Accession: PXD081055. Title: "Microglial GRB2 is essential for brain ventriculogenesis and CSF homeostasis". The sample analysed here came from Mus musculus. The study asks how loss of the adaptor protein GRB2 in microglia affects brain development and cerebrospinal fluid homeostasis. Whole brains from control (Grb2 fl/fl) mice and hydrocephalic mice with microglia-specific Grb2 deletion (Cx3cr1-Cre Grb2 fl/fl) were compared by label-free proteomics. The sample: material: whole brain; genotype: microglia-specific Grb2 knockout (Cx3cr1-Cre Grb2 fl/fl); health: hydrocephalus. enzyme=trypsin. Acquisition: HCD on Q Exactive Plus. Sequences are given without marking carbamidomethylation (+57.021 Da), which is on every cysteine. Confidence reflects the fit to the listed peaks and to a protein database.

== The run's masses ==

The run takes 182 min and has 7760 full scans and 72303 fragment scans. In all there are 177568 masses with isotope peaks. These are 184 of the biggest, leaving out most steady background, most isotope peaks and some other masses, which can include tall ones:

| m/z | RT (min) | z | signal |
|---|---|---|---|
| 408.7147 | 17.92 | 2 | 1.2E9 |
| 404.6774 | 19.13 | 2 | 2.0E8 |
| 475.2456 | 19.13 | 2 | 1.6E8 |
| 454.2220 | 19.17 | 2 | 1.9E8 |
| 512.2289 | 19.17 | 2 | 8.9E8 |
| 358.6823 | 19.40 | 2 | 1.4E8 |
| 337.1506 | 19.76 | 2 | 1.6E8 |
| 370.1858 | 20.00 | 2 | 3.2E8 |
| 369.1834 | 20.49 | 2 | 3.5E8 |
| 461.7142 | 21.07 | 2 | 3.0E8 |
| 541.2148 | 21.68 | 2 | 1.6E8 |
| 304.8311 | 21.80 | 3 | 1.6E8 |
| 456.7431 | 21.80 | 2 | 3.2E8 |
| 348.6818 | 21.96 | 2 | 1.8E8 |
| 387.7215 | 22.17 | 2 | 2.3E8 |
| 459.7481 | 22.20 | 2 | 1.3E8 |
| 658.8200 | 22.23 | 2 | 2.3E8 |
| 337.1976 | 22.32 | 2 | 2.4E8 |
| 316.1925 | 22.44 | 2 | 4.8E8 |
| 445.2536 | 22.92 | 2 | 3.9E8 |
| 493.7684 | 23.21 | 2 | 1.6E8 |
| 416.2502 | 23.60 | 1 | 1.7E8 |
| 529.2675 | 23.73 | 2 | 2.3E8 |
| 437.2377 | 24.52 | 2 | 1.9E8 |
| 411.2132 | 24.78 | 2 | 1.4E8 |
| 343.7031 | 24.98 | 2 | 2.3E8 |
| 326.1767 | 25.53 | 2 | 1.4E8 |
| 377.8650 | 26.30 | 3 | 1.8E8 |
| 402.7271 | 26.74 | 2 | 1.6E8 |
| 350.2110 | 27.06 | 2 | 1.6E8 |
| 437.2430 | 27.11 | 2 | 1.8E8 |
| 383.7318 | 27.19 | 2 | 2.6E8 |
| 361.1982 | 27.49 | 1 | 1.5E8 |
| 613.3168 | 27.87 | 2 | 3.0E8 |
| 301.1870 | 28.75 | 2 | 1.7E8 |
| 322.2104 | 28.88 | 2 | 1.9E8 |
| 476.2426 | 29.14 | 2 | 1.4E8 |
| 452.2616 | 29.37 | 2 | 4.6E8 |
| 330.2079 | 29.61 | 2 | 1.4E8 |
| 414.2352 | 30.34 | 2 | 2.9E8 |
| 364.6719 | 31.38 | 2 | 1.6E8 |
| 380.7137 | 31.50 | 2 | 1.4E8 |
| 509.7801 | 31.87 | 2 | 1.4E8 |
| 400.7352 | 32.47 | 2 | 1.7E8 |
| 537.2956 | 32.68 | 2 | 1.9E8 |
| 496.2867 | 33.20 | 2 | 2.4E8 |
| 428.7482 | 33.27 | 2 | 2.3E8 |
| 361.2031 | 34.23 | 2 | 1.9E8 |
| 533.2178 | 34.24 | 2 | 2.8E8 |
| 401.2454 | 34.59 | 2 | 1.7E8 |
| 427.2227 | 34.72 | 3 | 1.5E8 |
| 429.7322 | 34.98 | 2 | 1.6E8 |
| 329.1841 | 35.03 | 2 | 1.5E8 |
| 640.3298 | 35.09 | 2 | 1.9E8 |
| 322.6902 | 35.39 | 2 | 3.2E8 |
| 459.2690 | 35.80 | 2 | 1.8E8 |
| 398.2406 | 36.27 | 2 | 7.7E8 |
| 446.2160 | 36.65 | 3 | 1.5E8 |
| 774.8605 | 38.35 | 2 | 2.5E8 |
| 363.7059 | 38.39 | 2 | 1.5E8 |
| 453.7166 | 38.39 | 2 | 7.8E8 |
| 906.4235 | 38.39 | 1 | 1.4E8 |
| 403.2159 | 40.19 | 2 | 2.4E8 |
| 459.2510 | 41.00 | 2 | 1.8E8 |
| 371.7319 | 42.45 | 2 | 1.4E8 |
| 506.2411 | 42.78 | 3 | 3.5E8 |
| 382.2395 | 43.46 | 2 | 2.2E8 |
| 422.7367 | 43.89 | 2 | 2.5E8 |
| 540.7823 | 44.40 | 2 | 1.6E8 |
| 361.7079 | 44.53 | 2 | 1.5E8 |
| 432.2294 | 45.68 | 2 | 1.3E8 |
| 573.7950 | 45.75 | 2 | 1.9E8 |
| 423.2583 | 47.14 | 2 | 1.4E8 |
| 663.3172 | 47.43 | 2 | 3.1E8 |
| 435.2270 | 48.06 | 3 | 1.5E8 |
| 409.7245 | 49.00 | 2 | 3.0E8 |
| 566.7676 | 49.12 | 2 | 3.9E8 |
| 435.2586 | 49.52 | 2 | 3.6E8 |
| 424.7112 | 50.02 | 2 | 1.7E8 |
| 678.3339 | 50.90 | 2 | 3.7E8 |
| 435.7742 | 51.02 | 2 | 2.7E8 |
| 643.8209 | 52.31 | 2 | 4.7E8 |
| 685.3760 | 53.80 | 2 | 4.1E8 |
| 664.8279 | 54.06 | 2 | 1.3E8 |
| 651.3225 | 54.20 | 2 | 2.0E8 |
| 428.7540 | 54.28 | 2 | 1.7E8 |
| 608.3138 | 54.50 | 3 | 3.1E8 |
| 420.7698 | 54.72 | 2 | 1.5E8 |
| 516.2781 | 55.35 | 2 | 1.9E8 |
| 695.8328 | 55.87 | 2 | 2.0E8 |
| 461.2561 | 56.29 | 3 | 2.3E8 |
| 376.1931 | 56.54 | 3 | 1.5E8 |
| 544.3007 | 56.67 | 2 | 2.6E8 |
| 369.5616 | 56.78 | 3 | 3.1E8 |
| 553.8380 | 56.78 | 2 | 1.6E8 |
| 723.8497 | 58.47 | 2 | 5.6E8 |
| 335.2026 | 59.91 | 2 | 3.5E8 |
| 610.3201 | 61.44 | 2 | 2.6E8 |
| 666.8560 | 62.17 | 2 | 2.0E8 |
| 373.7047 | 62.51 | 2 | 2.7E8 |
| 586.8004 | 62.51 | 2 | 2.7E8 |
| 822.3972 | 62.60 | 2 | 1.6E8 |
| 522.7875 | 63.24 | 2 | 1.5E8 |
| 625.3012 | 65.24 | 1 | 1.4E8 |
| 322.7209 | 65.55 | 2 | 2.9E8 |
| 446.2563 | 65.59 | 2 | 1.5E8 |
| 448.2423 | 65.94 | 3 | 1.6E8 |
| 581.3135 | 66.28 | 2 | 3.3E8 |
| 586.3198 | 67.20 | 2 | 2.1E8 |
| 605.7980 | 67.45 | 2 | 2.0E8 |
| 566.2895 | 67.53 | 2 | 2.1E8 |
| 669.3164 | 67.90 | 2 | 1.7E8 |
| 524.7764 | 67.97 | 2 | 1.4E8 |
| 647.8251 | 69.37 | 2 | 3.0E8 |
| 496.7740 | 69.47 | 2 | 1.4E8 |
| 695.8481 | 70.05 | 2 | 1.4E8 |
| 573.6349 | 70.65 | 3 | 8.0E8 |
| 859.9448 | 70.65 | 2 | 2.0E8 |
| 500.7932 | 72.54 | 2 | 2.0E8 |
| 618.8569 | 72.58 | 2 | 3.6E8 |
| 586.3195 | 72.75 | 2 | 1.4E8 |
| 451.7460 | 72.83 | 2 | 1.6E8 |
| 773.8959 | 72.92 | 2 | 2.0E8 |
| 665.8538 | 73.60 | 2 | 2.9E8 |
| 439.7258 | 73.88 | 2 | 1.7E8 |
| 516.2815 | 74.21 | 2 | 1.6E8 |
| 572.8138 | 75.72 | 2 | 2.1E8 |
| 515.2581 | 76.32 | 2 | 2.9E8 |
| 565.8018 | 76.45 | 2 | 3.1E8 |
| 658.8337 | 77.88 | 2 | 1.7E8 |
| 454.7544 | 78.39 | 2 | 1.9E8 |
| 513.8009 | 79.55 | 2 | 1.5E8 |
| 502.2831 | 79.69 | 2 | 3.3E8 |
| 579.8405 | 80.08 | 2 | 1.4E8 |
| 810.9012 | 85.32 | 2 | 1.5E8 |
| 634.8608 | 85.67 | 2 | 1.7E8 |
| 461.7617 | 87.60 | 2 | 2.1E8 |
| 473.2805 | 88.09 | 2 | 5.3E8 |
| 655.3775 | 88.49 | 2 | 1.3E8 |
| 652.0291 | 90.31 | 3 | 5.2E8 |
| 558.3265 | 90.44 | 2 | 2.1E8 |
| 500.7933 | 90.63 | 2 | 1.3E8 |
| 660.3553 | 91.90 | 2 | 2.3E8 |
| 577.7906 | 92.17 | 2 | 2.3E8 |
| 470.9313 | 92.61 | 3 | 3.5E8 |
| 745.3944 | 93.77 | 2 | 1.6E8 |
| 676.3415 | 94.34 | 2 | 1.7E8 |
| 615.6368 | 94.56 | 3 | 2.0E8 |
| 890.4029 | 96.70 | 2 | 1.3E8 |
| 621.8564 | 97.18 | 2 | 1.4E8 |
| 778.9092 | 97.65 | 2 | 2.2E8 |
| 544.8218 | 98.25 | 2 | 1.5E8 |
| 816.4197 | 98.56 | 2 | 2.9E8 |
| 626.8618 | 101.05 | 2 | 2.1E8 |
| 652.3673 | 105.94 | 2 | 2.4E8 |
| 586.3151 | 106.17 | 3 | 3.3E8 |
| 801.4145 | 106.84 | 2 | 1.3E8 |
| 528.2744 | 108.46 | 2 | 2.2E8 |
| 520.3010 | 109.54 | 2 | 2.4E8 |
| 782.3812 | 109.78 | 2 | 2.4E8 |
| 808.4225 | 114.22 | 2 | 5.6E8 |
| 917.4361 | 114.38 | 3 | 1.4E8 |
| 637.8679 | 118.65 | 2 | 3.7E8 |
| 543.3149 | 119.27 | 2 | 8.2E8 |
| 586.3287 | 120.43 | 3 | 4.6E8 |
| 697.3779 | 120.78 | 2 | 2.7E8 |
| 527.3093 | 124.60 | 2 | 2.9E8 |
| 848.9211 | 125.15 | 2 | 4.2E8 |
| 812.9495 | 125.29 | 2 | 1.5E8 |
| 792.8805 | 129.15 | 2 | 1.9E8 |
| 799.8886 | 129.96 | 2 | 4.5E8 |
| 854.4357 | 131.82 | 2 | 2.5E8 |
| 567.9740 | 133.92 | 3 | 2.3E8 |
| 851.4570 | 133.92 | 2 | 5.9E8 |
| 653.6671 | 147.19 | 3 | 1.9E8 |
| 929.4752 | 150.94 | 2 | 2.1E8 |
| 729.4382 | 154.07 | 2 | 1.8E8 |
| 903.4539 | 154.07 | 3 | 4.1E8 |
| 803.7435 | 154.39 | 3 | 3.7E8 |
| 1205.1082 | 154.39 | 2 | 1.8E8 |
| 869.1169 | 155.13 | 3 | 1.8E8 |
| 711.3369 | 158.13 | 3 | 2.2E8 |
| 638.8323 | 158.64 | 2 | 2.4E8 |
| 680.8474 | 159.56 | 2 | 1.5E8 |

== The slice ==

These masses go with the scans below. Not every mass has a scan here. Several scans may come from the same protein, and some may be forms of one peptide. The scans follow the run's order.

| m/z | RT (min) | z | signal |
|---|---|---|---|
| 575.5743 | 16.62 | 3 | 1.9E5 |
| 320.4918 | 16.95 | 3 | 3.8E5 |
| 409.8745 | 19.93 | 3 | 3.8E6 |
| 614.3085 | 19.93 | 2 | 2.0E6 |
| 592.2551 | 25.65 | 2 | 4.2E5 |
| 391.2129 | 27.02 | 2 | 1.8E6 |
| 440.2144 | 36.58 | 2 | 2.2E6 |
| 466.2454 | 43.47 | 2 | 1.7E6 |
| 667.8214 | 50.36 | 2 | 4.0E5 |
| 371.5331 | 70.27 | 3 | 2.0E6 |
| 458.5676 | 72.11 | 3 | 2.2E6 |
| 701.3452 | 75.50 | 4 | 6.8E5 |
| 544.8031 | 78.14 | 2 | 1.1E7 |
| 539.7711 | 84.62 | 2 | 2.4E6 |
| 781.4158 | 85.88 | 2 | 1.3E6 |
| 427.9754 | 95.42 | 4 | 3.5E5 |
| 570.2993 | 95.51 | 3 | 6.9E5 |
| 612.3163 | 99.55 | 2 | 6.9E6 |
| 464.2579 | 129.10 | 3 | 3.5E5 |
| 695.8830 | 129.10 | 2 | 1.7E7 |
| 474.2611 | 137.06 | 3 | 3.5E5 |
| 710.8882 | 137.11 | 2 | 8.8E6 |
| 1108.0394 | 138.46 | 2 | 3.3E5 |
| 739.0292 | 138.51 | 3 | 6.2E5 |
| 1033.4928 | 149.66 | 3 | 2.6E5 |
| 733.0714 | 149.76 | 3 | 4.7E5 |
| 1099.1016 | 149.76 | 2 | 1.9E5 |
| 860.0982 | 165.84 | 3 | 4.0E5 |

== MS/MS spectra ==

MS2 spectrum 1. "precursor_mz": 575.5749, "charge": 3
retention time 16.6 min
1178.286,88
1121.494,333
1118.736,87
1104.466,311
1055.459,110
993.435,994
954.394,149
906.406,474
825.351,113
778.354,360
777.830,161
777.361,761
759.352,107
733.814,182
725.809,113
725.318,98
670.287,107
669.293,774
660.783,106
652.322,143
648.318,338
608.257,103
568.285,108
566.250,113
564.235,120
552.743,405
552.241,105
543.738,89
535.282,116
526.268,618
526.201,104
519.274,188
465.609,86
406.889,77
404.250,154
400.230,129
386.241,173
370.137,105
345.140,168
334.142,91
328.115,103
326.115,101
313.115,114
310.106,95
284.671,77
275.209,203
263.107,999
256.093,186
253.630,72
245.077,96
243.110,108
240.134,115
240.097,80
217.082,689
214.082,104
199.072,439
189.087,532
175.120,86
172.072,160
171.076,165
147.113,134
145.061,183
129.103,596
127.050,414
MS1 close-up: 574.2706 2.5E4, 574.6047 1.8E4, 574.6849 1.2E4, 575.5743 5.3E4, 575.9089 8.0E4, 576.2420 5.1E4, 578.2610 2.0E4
Suggested sequence: GGGSESEQSEEEDEKK (confidence 99%)
Assigned peaks:
mz,ion
127.050,int(GS-H2O)
129.103,y1-H2O
145.061,int(GS)
147.113,y1
172.072,b3
189.087,int(SE-CO)
199.072,int(SE-H2O)
217.082,int(SE)
245.077,int(ED)
275.209,y2
345.140,int(SEQ)
370.137,b5-H2O
386.241,y3-H2O
404.250,y3
519.274,y4
552.241,y9-H2O++
552.743,y9-NH3++
648.318,y5
660.783,y11-NH3++
669.293,y11++
733.814,y12++
759.352,y6-H2O
777.361,y6
825.351,y15-H2O++
906.406,y7
993.435,y8
1104.466,y9-NH3
1121.494,y9

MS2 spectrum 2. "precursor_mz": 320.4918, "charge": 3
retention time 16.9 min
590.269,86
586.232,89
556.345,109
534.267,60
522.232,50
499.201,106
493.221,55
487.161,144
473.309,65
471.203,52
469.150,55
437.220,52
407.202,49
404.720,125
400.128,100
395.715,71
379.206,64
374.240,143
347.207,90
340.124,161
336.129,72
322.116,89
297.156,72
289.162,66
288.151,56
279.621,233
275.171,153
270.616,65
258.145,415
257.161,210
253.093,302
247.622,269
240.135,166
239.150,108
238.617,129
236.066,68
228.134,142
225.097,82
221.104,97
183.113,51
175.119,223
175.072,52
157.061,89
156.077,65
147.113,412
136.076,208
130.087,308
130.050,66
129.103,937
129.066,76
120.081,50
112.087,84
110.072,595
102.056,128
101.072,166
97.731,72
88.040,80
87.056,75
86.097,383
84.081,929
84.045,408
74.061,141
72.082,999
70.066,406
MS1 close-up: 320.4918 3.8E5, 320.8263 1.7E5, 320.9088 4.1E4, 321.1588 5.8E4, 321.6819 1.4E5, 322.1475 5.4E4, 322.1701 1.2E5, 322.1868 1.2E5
Suggested sequence: SDHM(ox)VVQK (confidence 99%)
Assigned peaks:
mz,ion
72.082,immonium V
74.061,y1++
84.045,immonium Q-NH3
84.081,immonium K-NH3
88.040,immonium D
101.072,immonium Q
110.072,immonium H
129.103,y1-H2O
130.087,y1-NH3
147.113,y1
175.072,a2
257.161,y2-H2O
258.145,y2-NH3
275.171,y2
322.116,b3-H2O
340.124,b3
347.207,y6-CH4SO++
374.240,y3
379.206,y6++
400.128,int(DHM(ox))
469.150,b4-H2O
473.309,y4
487.161,b4
499.201,int(DHM(ox)V)
522.232,b5-CH4SO
556.345,y5-CH4SO
586.232,b5

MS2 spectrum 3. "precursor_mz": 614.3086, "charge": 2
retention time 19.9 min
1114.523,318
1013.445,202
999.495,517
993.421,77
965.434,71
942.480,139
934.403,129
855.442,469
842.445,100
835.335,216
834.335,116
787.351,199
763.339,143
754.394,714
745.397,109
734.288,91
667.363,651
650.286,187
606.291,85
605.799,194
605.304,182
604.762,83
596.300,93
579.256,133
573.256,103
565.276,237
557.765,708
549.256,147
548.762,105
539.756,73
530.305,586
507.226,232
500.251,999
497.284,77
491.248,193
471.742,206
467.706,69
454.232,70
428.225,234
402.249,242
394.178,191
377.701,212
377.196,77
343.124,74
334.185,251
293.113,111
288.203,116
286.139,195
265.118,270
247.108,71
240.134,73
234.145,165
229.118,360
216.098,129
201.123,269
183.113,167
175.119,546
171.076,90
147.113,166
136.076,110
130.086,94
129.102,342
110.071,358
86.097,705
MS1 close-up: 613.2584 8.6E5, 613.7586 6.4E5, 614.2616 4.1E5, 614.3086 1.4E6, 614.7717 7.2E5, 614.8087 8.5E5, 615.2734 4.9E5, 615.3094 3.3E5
Suggested sequence: LDGSTSHQNLR (confidence 99%)
Assigned peaks:
mz,ion
86.097,immonium L/I
110.071,immonium H
175.119,y1
201.123,a2
229.118,b2
286.139,b3
288.203,y2
334.185,y5++
377.701,y6++
402.249,y3
428.225,y7++
471.742,y8++
491.248,y9-H2O++
500.251,y9++
530.305,y4
548.762,y10-H2O++
549.256,y10-NH3++
557.765,y10++
605.304,precursor-H2O++
605.799,precursor-NH3++
667.363,y5
754.394,y6
855.442,y7
942.480,y8
999.495,y9
1114.523,y10

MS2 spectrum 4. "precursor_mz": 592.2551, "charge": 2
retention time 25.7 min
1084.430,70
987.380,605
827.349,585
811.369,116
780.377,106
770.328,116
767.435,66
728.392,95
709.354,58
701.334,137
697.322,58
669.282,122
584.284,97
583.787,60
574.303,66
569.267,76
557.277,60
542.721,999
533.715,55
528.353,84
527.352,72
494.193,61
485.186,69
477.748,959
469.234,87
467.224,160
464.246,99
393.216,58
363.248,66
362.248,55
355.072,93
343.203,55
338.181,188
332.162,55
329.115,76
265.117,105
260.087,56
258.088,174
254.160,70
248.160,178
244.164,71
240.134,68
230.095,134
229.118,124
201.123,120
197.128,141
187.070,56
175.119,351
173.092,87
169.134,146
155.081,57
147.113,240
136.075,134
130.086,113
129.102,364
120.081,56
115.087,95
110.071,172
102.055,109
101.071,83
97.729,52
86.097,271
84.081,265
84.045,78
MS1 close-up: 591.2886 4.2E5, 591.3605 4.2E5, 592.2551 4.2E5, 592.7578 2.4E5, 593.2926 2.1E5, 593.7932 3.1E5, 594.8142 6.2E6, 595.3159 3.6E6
Suggested sequence: VPCGTSDEYR (confidence 99%)
Assigned peaks:
mz,ion
84.045,immonium E-H2O
102.055,immonium E
136.075,immonium Y
169.134,a2
175.119,y1
197.128,b2
338.181,y2
467.224,y3
485.186,y8-H2O++
494.193,y8++
533.715,y9-H2O++
542.721,y9++
669.282,y5
770.328,y6
827.349,y7
987.380,y8
1084.430,y9

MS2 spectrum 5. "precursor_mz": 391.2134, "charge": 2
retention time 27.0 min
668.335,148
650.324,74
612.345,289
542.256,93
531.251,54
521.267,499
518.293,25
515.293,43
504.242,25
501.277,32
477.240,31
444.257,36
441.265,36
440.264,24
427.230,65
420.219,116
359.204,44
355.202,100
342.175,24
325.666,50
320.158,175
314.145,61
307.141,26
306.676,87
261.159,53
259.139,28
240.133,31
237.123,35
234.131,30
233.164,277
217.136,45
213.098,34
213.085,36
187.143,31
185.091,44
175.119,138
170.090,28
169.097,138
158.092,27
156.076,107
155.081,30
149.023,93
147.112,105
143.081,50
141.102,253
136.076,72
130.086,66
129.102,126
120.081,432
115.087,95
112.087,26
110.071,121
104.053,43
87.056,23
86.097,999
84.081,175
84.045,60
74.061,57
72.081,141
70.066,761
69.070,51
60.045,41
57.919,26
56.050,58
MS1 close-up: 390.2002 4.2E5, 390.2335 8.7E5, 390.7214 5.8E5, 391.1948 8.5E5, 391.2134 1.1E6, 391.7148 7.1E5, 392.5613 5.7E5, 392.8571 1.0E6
Suggested sequence: IFTGSTR (confidence 95%)
Assigned peaks:
mz,ion
60.045,immonium S
74.061,immonium T
86.097,immonium L/I
112.087,immonium R-NH3
120.081,immonium F
158.092,y1-NH3
175.119,y1
233.164,a2
259.139,y2-NH3
261.159,b2
325.666,y6-H2O++
420.219,y4
504.242,y5-NH3
521.267,y5
650.324,y6-H2O
668.335,y6

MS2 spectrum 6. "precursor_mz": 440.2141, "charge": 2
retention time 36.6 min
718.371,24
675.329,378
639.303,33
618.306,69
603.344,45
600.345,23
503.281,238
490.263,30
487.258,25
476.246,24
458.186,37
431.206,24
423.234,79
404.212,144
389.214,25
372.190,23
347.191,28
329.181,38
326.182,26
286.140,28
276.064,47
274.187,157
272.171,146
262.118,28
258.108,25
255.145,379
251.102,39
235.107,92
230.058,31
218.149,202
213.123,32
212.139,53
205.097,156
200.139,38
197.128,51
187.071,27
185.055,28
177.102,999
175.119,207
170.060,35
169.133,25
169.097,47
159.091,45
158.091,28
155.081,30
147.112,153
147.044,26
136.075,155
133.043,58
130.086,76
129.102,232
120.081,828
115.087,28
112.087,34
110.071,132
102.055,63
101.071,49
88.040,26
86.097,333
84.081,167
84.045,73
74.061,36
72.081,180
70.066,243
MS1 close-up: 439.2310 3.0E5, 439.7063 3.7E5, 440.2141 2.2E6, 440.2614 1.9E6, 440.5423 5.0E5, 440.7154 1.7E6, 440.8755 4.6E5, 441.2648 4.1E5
Suggested sequence: GFGDVGEAK (confidence 99%)
Assigned peaks:
mz,ion
72.081,immonium V
84.045,immonium E-H2O
84.081,immonium K-NH3
88.040,immonium D
102.055,immonium E
120.081,immonium F
129.102,y1-H2O
130.086,y1-NH3
147.112,y1
177.102,a2
187.071,int(GE)
200.139,y2-H2O
205.097,b2
218.149,y2
258.108,int(GEA)
262.118,b3
286.140,int(VGE)
329.181,y3-H2O
347.191,y3
404.212,y4
431.206,precursor-H2O++
503.281,y5
618.306,y6
675.329,y7

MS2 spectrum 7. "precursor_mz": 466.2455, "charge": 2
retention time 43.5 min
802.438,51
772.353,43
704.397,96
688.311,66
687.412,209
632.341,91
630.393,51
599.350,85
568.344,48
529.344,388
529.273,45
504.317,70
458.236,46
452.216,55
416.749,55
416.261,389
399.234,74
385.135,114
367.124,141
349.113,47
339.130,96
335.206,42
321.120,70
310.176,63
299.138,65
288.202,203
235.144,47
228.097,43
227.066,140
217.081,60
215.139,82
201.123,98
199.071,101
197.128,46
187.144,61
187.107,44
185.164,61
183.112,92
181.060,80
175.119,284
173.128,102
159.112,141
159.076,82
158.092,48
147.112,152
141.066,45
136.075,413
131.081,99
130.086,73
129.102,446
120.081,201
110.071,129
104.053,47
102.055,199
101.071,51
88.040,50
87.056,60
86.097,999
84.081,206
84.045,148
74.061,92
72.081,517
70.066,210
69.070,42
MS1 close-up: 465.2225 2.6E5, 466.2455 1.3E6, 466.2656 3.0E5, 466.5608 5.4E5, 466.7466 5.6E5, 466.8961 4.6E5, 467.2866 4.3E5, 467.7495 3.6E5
Suggested sequence: EDGTLQLR (confidence 99%)
Assigned peaks:
mz,ion
74.061,immonium T
84.045,immonium E-H2O
86.097,immonium L/I
88.040,immonium D
101.071,immonium Q
102.055,a1
158.092,y1-NH3
175.119,y1
217.081,a2
227.066,b2-H2O
288.202,y2
335.206,y6-H2O++
385.135,b4-H2O
399.234,y3-NH3
416.261,y3
529.344,y4
630.393,y5
687.412,y6
802.438,y7

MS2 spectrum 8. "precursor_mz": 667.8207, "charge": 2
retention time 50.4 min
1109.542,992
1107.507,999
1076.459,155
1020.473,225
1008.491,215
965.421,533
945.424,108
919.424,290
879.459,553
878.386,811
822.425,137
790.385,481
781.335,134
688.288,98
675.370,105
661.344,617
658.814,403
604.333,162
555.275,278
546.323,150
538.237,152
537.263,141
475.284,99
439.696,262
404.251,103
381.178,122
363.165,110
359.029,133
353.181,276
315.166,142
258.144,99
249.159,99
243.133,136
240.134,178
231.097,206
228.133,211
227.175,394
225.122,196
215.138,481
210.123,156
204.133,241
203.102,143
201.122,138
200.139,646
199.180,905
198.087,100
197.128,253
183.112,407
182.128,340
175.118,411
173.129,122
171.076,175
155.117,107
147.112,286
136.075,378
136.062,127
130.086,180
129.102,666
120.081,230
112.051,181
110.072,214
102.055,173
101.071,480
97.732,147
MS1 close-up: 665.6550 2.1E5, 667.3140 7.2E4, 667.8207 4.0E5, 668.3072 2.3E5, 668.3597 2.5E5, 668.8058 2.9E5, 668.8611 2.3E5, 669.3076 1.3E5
Suggested sequence: QVSTEEGMNLAR (confidence 99%)
Assigned peaks:
mz,ion
101.071,a1
102.055,immonium E
175.118,y1
200.139,a2
210.123,b2-H2O
228.133,b2
315.166,b3
658.814,precursor-H2O++
661.344,y6
790.385,y7
919.424,y8
1020.473,y9
1107.507,y10
Probable co-eluting peptide: IITEGFEAAKEK, charge 2, m/z 668.36; its peaks: y1 147.112, b2 227.175, y3 404.251, y4 475.284, y5 546.323, y6 675.370, y8 879.459, y9 1008.491, y10 1109.542

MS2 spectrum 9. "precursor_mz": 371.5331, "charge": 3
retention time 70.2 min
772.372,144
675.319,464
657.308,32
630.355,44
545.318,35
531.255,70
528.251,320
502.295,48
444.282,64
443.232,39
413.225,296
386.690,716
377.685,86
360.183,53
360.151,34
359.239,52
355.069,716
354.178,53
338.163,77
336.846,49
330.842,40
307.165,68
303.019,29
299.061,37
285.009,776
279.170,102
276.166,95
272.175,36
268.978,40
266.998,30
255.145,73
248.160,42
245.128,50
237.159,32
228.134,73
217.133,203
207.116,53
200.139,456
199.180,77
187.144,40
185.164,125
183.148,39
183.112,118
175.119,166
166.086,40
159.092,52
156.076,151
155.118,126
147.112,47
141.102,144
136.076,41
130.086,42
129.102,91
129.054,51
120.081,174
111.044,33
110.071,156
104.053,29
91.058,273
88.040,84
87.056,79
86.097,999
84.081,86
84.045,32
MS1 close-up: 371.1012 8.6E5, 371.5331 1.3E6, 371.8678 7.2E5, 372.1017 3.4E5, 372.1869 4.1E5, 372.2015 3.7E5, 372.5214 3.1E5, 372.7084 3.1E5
Suggested sequence: NILPFDHTR (confidence 99%)
Assigned peaks:
mz,ion
86.097,immonium L/I
87.056,a1
88.040,immonium D
110.071,immonium H
120.081,immonium F
175.119,y1
200.139,a2
207.116,y3++
217.133,int(PF-CO)
228.134,b2
245.128,int(PF)
276.166,y2
338.163,y5++
377.685,y6-H2O++
386.690,y6++
413.225,y3
443.232,y7++
528.251,y4
657.308,y5-H2O
675.319,y5
772.372,y6

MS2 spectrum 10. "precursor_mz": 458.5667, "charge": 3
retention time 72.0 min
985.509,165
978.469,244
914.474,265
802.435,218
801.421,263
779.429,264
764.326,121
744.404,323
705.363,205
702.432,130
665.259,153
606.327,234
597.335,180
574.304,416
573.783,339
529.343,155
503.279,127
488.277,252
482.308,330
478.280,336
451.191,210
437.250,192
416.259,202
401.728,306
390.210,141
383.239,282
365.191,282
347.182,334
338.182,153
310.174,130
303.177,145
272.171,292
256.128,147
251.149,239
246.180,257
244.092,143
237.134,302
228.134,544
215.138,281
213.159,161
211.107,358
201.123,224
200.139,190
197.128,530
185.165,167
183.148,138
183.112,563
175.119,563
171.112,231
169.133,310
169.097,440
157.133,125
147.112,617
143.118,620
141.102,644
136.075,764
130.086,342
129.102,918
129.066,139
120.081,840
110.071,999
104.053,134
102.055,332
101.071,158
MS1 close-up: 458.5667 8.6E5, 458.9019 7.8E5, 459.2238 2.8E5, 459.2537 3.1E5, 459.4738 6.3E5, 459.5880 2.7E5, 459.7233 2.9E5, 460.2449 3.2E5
Suggested sequence: INPASM(ox)FDVHVK (confidence 80%)
Assigned peaks:
mz,ion
104.053,immonium M
110.071,immonium H
120.081,immonium F
129.102,y1-H2O
130.086,y1-NH3
147.112,y1
200.139,a2
211.107,b2-NH3
228.134,b2
246.180,y2
256.128,int(PAS)
383.239,y3
482.308,y4
573.783,y10++
597.335,y5
665.259,int(PASM(ox)FD)
744.404,y6
914.474,y8-CH4SO
978.469,y8
985.509,y9-CH4SO

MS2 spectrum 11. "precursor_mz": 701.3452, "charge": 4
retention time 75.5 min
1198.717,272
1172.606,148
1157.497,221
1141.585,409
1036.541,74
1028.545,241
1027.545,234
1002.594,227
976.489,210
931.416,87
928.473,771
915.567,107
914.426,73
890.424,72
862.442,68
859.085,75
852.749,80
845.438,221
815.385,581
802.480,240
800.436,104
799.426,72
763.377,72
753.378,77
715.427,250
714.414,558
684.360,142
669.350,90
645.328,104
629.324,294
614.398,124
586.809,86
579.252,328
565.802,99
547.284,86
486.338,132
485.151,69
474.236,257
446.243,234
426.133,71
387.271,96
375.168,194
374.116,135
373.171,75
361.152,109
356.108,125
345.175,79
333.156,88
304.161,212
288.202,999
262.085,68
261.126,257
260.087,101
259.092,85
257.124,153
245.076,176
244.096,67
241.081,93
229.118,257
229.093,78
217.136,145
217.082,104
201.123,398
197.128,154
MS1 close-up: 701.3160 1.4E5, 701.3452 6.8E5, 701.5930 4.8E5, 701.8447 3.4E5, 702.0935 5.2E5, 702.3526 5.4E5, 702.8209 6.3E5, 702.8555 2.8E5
Suggested sequence: VEEDEEEDEEDKKPVSLSTQVVLR (confidence 90%)
Assigned peaks:
mz,ion
201.123,a2
229.118,b2
288.202,y2
356.108,int(EED-H2O)
373.171,int(EDK)
374.116,int(EED)
387.271,y3
486.338,y4
614.398,y5
802.480,y7
915.567,y8
1002.594,y9
1027.545,y18-H2O++
1036.541,y18++
1198.717,y11
Probable co-eluting peptide: IM(ox)NVIGEPIDER, charge 2, m/z 701.36; its peaks: b2 261.126, y2 304.161, b3 375.168, b4 474.236, y5 629.324, y7 815.385, y8 928.473, y10 1141.585

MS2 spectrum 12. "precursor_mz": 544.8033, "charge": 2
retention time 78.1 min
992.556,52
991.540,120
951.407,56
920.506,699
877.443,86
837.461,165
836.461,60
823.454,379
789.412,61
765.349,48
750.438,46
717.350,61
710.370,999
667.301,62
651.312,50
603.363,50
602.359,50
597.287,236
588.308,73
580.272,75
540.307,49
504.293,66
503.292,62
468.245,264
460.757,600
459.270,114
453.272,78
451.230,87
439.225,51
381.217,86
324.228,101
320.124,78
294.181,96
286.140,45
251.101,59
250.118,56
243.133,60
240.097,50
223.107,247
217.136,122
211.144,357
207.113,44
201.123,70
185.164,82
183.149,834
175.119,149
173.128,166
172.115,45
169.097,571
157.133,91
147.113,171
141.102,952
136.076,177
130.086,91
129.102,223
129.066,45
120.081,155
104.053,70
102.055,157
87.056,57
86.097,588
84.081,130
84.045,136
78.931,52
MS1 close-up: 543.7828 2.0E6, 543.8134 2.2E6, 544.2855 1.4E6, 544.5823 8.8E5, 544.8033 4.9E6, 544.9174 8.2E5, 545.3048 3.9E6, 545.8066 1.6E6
Suggested sequence: PAPILESSFK (confidence 99%)
Assigned peaks:
mz,ion
84.045,immonium E-H2O
84.081,immonium K-NH3
86.097,immonium L/I
102.055,immonium E
120.081,immonium F
129.102,y1-H2O
130.086,y1-NH3
141.102,a2
147.113,y1
169.097,b2
183.149,int(PI-CO)
211.144,int(PI)
243.133,int(LE)
294.181,y2
324.228,int(PIL)
453.272,int(PILE)
460.757,y8++
468.245,y4
597.287,y5
710.370,y6
823.454,y7
920.506,y8
991.540,y9

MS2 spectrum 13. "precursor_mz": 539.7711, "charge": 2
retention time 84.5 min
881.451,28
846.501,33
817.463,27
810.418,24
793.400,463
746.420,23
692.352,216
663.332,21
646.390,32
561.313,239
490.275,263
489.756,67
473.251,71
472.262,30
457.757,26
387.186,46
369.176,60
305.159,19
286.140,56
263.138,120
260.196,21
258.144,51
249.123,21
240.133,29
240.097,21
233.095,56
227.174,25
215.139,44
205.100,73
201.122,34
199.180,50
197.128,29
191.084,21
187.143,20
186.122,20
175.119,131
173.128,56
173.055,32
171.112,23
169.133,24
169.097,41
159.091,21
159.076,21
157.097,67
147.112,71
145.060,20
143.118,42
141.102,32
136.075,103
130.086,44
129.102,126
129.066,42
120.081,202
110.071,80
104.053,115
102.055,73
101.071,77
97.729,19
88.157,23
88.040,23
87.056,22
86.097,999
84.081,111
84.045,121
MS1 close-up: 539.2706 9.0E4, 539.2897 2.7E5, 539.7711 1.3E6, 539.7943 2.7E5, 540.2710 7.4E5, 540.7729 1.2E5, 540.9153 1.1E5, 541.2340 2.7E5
Suggested sequence: DGITMAPAFR (confidence 99%)
Assigned peaks:
mz,ion
86.097,immonium L/I
88.040,a1
104.053,immonium M
120.081,immonium F
141.102,int(AP-CO)
143.118,int(GI-CO)
145.060,a2
169.097,int(AP)
171.112,int(GI)
173.055,b2
175.119,y1
187.143,int(IT-CO)
197.128,int(IT-H2O)
205.100,int(TM-CO)
215.139,int(IT)
233.095,int(TM)
240.133,int(APA)
258.144,a3
286.140,b3
305.159,y2-NH3
369.176,b4-H2O
387.186,b4
472.262,y4-H2O
473.251,y4-NH3
490.275,y4
561.313,y5
692.352,y6
793.400,y7

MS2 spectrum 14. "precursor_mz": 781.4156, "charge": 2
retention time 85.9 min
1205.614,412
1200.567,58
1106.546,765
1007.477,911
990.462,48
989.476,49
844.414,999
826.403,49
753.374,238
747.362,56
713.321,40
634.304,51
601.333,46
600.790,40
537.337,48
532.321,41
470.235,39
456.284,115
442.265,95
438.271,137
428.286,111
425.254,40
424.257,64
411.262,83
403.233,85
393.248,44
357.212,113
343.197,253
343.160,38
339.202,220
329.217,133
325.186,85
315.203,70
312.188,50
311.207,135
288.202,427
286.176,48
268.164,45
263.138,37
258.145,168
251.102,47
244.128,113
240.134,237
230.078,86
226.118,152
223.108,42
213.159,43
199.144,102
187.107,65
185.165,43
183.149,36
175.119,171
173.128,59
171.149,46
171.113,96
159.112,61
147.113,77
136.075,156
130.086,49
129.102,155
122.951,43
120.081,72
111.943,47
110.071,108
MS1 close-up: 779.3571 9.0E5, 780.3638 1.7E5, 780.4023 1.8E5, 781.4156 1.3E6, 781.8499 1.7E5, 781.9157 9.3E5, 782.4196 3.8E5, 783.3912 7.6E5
Suggested sequence: IGSVVVYPTQDDLR (confidence 99%)
Assigned peaks:
mz,ion
136.075,immonium Y
159.112,int(SV-CO)
171.113,b2
171.149,int(VV-CO)
175.119,y1
187.107,int(SV)
199.144,int(VV)
226.118,int(GSV-H2O)
240.134,b3-H2O
244.128,int(GSV)
258.145,b3
263.138,int(VY)
268.164,int(SVV-H2O)
286.176,int(SVV)
288.202,y2
329.217,a4
339.202,b4-H2O
343.197,int(GSVV)
357.212,b4
403.233,y3
428.286,a5
438.271,b5-H2O
456.284,b5
537.337,b6-H2O
747.362,y6
826.403,y7-H2O
844.414,y7
989.476,y8-H2O
1007.477,y8
1106.546,y9
1205.614,y10

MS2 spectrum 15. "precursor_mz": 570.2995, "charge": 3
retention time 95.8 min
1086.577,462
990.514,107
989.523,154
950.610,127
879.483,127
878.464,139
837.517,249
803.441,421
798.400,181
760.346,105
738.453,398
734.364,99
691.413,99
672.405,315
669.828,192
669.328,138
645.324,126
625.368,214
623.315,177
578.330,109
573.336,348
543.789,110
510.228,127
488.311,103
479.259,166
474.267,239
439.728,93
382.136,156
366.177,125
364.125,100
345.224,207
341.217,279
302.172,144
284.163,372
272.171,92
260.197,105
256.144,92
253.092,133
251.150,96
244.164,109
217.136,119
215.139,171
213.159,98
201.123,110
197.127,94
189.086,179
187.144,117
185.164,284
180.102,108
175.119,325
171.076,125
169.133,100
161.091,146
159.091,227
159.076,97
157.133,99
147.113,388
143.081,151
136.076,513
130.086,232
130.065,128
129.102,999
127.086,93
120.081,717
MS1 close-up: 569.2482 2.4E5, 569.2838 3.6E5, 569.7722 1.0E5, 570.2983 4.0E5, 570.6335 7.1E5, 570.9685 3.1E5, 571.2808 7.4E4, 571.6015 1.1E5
Suggested sequence: LKEDHPWMVVEGIR (confidence 99%)
Assigned peaks:
mz,ion
159.091,immonium W
175.119,y1
345.224,y3
364.125,int(EDH-H2O)
382.136,int(EDH)
474.267,y4
510.228,int(KEDH)
543.789,y9++
573.336,y5
623.315,b5
669.828,y11++
672.405,y6
734.364,y12++
798.400,y13++
803.441,y7
989.523,y8
1086.577,y9
Probable co-eluting peptide: STLVLHDLLK, charge 2, m/z 569.85; its peaks: y1 147.113, b2 189.086, y2 260.197, b3 302.172, y4 488.311, y5 625.368, y6 738.453, y7 837.517

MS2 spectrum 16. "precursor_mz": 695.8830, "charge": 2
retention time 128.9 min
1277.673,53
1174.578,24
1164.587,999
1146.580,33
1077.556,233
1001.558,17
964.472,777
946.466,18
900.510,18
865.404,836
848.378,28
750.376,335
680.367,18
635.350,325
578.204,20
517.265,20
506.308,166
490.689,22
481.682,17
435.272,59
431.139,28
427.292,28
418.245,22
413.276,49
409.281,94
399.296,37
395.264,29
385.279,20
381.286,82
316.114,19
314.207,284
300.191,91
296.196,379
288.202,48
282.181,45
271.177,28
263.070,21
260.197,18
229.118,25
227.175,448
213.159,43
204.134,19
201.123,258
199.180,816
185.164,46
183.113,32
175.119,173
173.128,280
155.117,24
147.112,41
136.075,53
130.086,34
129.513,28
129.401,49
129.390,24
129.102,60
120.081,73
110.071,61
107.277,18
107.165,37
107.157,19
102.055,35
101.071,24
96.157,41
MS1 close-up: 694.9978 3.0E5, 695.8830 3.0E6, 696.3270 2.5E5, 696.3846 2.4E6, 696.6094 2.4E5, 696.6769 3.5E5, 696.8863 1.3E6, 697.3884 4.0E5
Suggested sequence: LLSLVDDEAFIR (confidence 99%)
Assigned peaks:
mz,ion
102.055,immonium E
120.081,immonium F
173.128,int(LS-CO)
175.119,y1
183.113,int(LS-H2O)
185.164,int(LV-CO)
199.180,a2
201.123,int(LS)
213.159,int(LV)
227.175,b2
271.177,y2-NH3
282.181,int(SLV-H2O)
288.202,y2
296.196,b3-H2O
300.191,int(SLV)
314.207,b3
316.114,int(DEA)
399.296,a4
409.281,b4-H2O
413.276,int(LSLV)
418.245,y3-NH3
427.292,b4
431.139,int(DDEA)
435.272,y3
506.308,y4
635.350,y5
750.376,y6
848.378,y7-NH3
865.404,y7
946.466,y8-H2O
964.472,y8
1077.556,y9
1146.580,y10-H2O
1164.587,y10
1277.673,y11

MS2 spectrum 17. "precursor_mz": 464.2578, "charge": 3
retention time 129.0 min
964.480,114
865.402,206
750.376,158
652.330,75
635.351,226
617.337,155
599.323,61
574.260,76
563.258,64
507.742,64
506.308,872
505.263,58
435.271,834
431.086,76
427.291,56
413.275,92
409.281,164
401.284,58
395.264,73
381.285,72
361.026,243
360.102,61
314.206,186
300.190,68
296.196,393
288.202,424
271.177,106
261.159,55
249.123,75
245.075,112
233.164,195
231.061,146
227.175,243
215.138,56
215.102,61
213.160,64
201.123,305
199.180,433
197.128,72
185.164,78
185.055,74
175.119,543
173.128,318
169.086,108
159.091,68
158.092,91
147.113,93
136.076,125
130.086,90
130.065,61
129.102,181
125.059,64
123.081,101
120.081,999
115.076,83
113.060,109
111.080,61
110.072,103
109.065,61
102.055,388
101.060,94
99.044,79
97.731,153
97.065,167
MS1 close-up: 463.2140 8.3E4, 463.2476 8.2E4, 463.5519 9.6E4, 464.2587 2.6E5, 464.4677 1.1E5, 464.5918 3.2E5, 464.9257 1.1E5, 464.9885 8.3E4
Same neutral mass as scan 16, at another charge and at about the same time. The peaks in common include scan 16's y1, y2, y3, y4, y5, y6, y7 and y8.
Suggested sequence: LLSLVDDEAFIR (confidence 99%)
Assigned peaks:
mz,ion
102.055,immonium E
120.081,immonium F
158.092,y1-NH3
173.128,int(LS-CO)
175.119,y1
185.164,int(LV-CO)
199.180,a2
201.123,int(LS)
213.160,int(LV)
215.102,int(VD)
227.175,b2
231.061,int(DD)
233.164,int(FI-CO)
245.075,int(DE)
261.159,int(FI)
271.177,y2-NH3
288.202,y2
296.196,b3-H2O
300.190,int(SLV)
314.206,b3
360.102,int(DDE)
409.281,b4-H2O
413.275,int(LSLV)
427.291,b4
435.271,y3
506.308,y4
617.337,y5-H2O
635.351,y5
750.376,y6
865.402,y7
964.480,y8

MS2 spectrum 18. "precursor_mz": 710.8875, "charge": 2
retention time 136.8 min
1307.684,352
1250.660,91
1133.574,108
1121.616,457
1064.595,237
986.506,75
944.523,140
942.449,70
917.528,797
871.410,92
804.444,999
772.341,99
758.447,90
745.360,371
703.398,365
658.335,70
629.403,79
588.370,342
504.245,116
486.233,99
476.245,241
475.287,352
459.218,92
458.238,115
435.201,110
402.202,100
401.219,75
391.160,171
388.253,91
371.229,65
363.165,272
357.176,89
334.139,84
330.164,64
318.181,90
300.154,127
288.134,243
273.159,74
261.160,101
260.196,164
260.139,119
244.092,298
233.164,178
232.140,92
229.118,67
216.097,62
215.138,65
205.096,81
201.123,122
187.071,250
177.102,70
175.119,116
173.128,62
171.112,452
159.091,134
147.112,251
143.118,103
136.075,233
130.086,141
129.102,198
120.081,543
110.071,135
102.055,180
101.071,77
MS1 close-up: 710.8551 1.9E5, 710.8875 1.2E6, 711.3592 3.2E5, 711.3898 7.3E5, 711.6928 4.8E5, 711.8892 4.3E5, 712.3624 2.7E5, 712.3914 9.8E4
Suggested sequence: IGEGFLTDLSQLK (confidence 99%)
Assigned peaks:
mz,ion
101.071,immonium Q
102.055,immonium E
120.081,immonium F
129.102,y1-H2O
130.086,y1-NH3
143.118,a2
147.112,y1
171.112,b2
173.128,int(LS-CO)
177.102,int(GF-CO)
187.071,int(GE)
201.123,int(LS)
205.096,int(GF)
215.138,int(LT)
216.097,int(SQ)
229.118,int(DL)
233.164,int(FL-CO)
244.092,int(GEG)
260.196,y2
261.160,int(FL)
300.154,b3
318.181,int(GFL)
330.164,int(LTD)
334.139,int(EGF)
357.176,b4
371.229,y3-NH3
388.253,y3
391.160,int(GEGF)
475.287,y4
486.233,b5-H2O
504.245,b5
588.370,y5
703.398,y6
804.444,y7
917.528,y8
1064.595,y9
1121.616,y10
1250.660,y11
1307.684,y12

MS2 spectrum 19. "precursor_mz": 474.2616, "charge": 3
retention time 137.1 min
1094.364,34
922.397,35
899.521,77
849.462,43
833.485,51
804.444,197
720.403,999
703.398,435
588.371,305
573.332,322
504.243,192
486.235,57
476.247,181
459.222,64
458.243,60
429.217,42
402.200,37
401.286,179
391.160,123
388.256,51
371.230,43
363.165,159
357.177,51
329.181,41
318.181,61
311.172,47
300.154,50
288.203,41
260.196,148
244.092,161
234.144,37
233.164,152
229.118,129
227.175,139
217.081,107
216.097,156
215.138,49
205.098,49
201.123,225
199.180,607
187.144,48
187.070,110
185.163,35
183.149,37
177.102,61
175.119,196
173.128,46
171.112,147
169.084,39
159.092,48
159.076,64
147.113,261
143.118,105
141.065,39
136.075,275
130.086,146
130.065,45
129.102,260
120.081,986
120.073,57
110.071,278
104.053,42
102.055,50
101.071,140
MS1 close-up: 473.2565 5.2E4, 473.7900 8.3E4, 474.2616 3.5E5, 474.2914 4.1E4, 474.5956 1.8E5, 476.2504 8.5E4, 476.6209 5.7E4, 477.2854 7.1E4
The same neutral mass as scan 18, in a different charge state and at about the same time. Recurring here: that scan's b4, b5, y1, y2, y3, y5, y6 and y7.
Suggested sequence: IGEGFLTDLSQLK (confidence 99%)
Assigned peaks:
mz,ion
101.071,immonium Q
102.055,immonium E
120.081,immonium F
129.102,y1-H2O
130.086,y1-NH3
143.118,a2
147.113,y1
171.112,b2
244.092,int(GEG)
260.196,y2
300.154,b3
318.181,int(GFL)
329.181,a4
357.177,b4
371.230,y3-NH3
388.256,y3
391.160,int(GEGF)
476.247,a5
486.235,b5-H2O
504.243,b5
588.371,y5
703.398,y6
804.444,y7
899.521,y8-H2O

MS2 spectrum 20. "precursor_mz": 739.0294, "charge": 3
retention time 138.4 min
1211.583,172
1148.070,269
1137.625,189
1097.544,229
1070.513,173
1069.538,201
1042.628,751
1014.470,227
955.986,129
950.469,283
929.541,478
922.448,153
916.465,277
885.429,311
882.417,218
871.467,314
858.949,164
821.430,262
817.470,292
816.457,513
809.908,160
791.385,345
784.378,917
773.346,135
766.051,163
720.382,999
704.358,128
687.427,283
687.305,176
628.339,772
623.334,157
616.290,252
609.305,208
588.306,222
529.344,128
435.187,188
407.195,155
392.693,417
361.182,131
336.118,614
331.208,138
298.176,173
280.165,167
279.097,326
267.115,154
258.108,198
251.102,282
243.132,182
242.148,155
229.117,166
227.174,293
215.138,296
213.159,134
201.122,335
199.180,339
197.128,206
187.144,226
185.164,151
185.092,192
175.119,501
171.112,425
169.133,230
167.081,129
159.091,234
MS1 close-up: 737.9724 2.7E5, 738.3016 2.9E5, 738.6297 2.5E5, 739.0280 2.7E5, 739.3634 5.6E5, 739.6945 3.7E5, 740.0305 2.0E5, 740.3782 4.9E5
Suggested sequence: AVAGEFSEPVTLETPAFM(ox)FR (confidence 90%)
Assigned peaks:
mz,ion
171.112,b2
175.119,y1
242.148,b3
258.108,int(AGE)
280.165,int(PVT-H2O)
298.176,int(PVT)
392.693,y6++
616.290,y4
720.382,y6-CH4SO
773.346,b8-H2O
784.378,y6
821.430,y7-CH4SO
885.429,y7
950.469,y8-CH4SO
1014.470,y8
1070.513,b11-H2O
1211.583,y10-NH3
Probable co-eluting peptide: DYGVLLESAGIALR, charge 2, m/z 738.91; its peaks: b2 279.097, b3 336.118, b4 435.187, y5 529.344, y8 816.457, y9 929.541, y10 1042.628

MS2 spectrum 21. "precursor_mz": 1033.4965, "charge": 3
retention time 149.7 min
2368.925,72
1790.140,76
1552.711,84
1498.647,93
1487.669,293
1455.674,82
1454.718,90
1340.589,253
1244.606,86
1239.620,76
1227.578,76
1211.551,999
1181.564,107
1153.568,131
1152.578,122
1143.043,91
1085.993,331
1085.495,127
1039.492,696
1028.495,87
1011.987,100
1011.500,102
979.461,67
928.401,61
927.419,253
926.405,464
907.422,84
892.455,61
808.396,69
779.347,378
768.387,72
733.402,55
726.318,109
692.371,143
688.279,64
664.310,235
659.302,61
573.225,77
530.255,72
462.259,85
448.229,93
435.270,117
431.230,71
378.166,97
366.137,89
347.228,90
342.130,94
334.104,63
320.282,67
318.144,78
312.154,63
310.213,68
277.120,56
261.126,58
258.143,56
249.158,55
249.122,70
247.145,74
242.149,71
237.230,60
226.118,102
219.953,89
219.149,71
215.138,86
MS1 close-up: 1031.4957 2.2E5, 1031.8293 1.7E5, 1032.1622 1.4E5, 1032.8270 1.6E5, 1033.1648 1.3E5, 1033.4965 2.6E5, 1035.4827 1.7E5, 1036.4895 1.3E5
Suggested sequence: FTSYTTILPEDGGPYTNSILFDSDDSIK picked at isotope +2 (confidence 90%)
Assigned peaks:
mz,ion
249.122,b2
318.144,b3-H2O
342.130,int(PED)
347.228,y3
462.259,y4
664.310,y6
779.347,y7
926.405,y8
1039.492,y9
1085.495,y20++
1085.993,y20++ M+1
1152.578,y10
1153.568,b10
1239.620,y11
1454.718,y13

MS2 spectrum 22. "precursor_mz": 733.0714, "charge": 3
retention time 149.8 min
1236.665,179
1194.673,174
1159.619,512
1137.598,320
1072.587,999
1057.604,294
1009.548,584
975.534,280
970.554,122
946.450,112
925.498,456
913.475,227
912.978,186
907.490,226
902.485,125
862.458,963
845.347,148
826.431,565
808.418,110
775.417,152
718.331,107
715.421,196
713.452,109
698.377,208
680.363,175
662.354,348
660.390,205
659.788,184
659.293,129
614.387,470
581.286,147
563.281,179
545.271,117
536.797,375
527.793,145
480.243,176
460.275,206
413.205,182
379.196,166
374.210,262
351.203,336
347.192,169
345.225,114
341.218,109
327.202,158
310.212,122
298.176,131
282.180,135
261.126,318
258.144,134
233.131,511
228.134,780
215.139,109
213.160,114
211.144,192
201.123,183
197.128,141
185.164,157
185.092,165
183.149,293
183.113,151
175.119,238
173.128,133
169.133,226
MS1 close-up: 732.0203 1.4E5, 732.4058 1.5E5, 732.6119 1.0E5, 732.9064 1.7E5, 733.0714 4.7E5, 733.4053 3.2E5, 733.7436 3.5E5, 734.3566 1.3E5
Suggested sequence: EPGITTVQVLSPLSDSILAEK (confidence 99%)
Assigned peaks:
mz,ion
258.144,y2-H2O
298.176,int(LSP)
327.202,int(VQV)
341.218,int(QVL)
347.192,y3
379.196,b4-H2O
413.205,int(PLSD)
460.275,y4
480.243,b5-H2O
527.793,y10-H2O++
536.797,y10++
581.286,b6-H2O
660.390,y6
680.363,b7-H2O
698.377,b7
775.417,y7
808.418,b8-H2O
826.431,b8
862.458,y8
907.490,b9-H2O
925.498,b9
975.534,y9
1072.587,y10
1159.619,y11

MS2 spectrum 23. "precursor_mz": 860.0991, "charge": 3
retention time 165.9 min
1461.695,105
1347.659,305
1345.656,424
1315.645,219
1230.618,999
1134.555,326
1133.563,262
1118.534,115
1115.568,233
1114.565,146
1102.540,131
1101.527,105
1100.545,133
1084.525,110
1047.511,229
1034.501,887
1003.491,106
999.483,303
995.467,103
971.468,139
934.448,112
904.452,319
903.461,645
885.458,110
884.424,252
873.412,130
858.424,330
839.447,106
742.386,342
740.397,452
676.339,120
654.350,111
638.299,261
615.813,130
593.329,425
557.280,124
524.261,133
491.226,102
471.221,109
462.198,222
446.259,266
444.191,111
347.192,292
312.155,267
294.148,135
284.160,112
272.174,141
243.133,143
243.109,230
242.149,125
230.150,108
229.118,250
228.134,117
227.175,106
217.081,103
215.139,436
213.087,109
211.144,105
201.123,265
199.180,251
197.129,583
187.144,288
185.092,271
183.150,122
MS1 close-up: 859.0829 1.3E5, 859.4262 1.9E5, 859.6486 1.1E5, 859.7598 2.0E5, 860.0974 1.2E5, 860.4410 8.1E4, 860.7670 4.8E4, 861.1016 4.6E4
Suggested sequence: ITSCLTSLNGALDPVMYFFVAEK picked at isotope +2 (confidence 99%)
Assigned peaks:
mz,ion
185.092,int(DP-CO)
187.144,a2
197.129,b2-H2O
201.123,int(SL)
213.087,int(DP)
215.139,b2
228.134,int(LN)
229.118,int(LD)
242.149,int(GAL)
243.109,int(NGA)
284.160,b3-H2O
312.155,int(DPV)
347.192,y3
444.191,b4-H2O
446.259,y4
462.198,b4
557.280,b5-H2O
593.329,y5
615.813,y10++
638.299,int(PVMYF)
676.339,b6
740.397,y6
885.458,y7-H2O
903.461,y7
1034.501,y8
1047.511,b10
1100.545,b11-H2O
1101.527,b11-NH3
1102.540,b11-NH3 M+1
1115.568,y9-H2O
1133.563,y9
1230.618,y10
1345.656,y11

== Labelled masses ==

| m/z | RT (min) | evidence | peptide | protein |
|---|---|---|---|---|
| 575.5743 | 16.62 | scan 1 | GGGSESEQSEEEDEKK | Ap3b2 |
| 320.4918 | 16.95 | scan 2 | SDHM(ox)VVQK | Ap3b2 |
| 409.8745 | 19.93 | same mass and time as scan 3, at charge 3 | LDGSTSHQNLR | Fsd1 |
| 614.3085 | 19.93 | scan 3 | LDGSTSHQNLR | Fsd1 |
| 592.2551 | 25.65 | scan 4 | VPCGTSDEYR | Ap3b2 |
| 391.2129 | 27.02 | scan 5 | IFTGSTR | Arfgef1 (or a close relative) |
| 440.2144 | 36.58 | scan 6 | GFGDVGEAK | Ubap2l |
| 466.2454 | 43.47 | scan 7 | EDGTLQLR | Cntnap1 |
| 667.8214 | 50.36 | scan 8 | QVSTEEGMNLAR | Rit2 |
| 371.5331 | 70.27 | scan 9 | NILPFDHTR | Ptpn11 |
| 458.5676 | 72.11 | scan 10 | INPASM(ox)FDVHVK (uncertain) | Pygb, if the peptide is right |
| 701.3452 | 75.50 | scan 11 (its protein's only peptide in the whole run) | VEEDEEEDEEDKKPVSLSTQVVLR | Snrk (rests on one peptide) |
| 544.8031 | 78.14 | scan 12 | PAPILESSFK | Ap3b2 |
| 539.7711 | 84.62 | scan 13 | DGITMAPAFR | Fsd1 |
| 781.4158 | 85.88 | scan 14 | IGSVVVYPTQDDLR | Tmem132b |
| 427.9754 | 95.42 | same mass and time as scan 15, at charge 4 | LKEDHPWMVVEGIR | Fsd1 |
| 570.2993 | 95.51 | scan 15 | LKEDHPWMVVEGIR | Fsd1 |
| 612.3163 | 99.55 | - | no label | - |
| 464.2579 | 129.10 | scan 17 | LLSLVDDEAFIR | Pygb |
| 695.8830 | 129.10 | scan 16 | LLSLVDDEAFIR | Pygb |
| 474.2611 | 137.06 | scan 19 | IGEGFLTDLSQLK | Pygb |
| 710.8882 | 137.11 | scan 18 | IGEGFLTDLSQLK | Pygb |
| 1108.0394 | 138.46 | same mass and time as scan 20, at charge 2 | AVAGEFSEPVTLETPAFM(ox)FR | Fsd1 |
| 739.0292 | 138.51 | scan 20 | AVAGEFSEPVTLETPAFM(ox)FR | Fsd1 |
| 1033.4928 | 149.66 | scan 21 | FTSYTTILPEDGGPYTNSILFDSDDSIK picked at isotope +2 | Tmem132b |
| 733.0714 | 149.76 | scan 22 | EPGITTVQVLSPLSDSILAEK | Tmem132b |
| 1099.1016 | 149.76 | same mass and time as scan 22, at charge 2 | EPGITTVQVLSPLSDSILAEK | Tmem132b |
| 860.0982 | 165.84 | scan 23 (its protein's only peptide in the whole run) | ITSCLTSLNGALDPVMYFFVAEK picked at isotope +2 | Gpr17 (rests on one peptide) |

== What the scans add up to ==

- Scans 1, 2, 4 and 12: 4 peptides of AP-3 complex subunit beta-2 (Ap3b2, Q9JME5). These scans cover residues 608-617, 728-743, 1007-1014 and 1024-1033 of its 1082 residues.
- Scans 3, 13, 15 and 20: 4 peptides of Fibronectin type III and SPRY domain-containing protein 1 (Fsd1, Q7TPM6). These scans cover residues 122-131, 213-226 and 252-282 of its 496 residues.
- Scans 14, 21 and 22: 3 peptides of Transmembrane protein 132B (Tmem132b, F7BAB2). These scans cover residues 262-275, 629-649 and 1026-1053 of its 1078 residues.
- Scans 16, 17, 18 and 19: 2 peptides of Glycogen phosphorylase, brain form (Pygb, Q8CI94). These scans cover residues 508-520 and 522-533 of its 843 residues. Scan 10 may belong here too.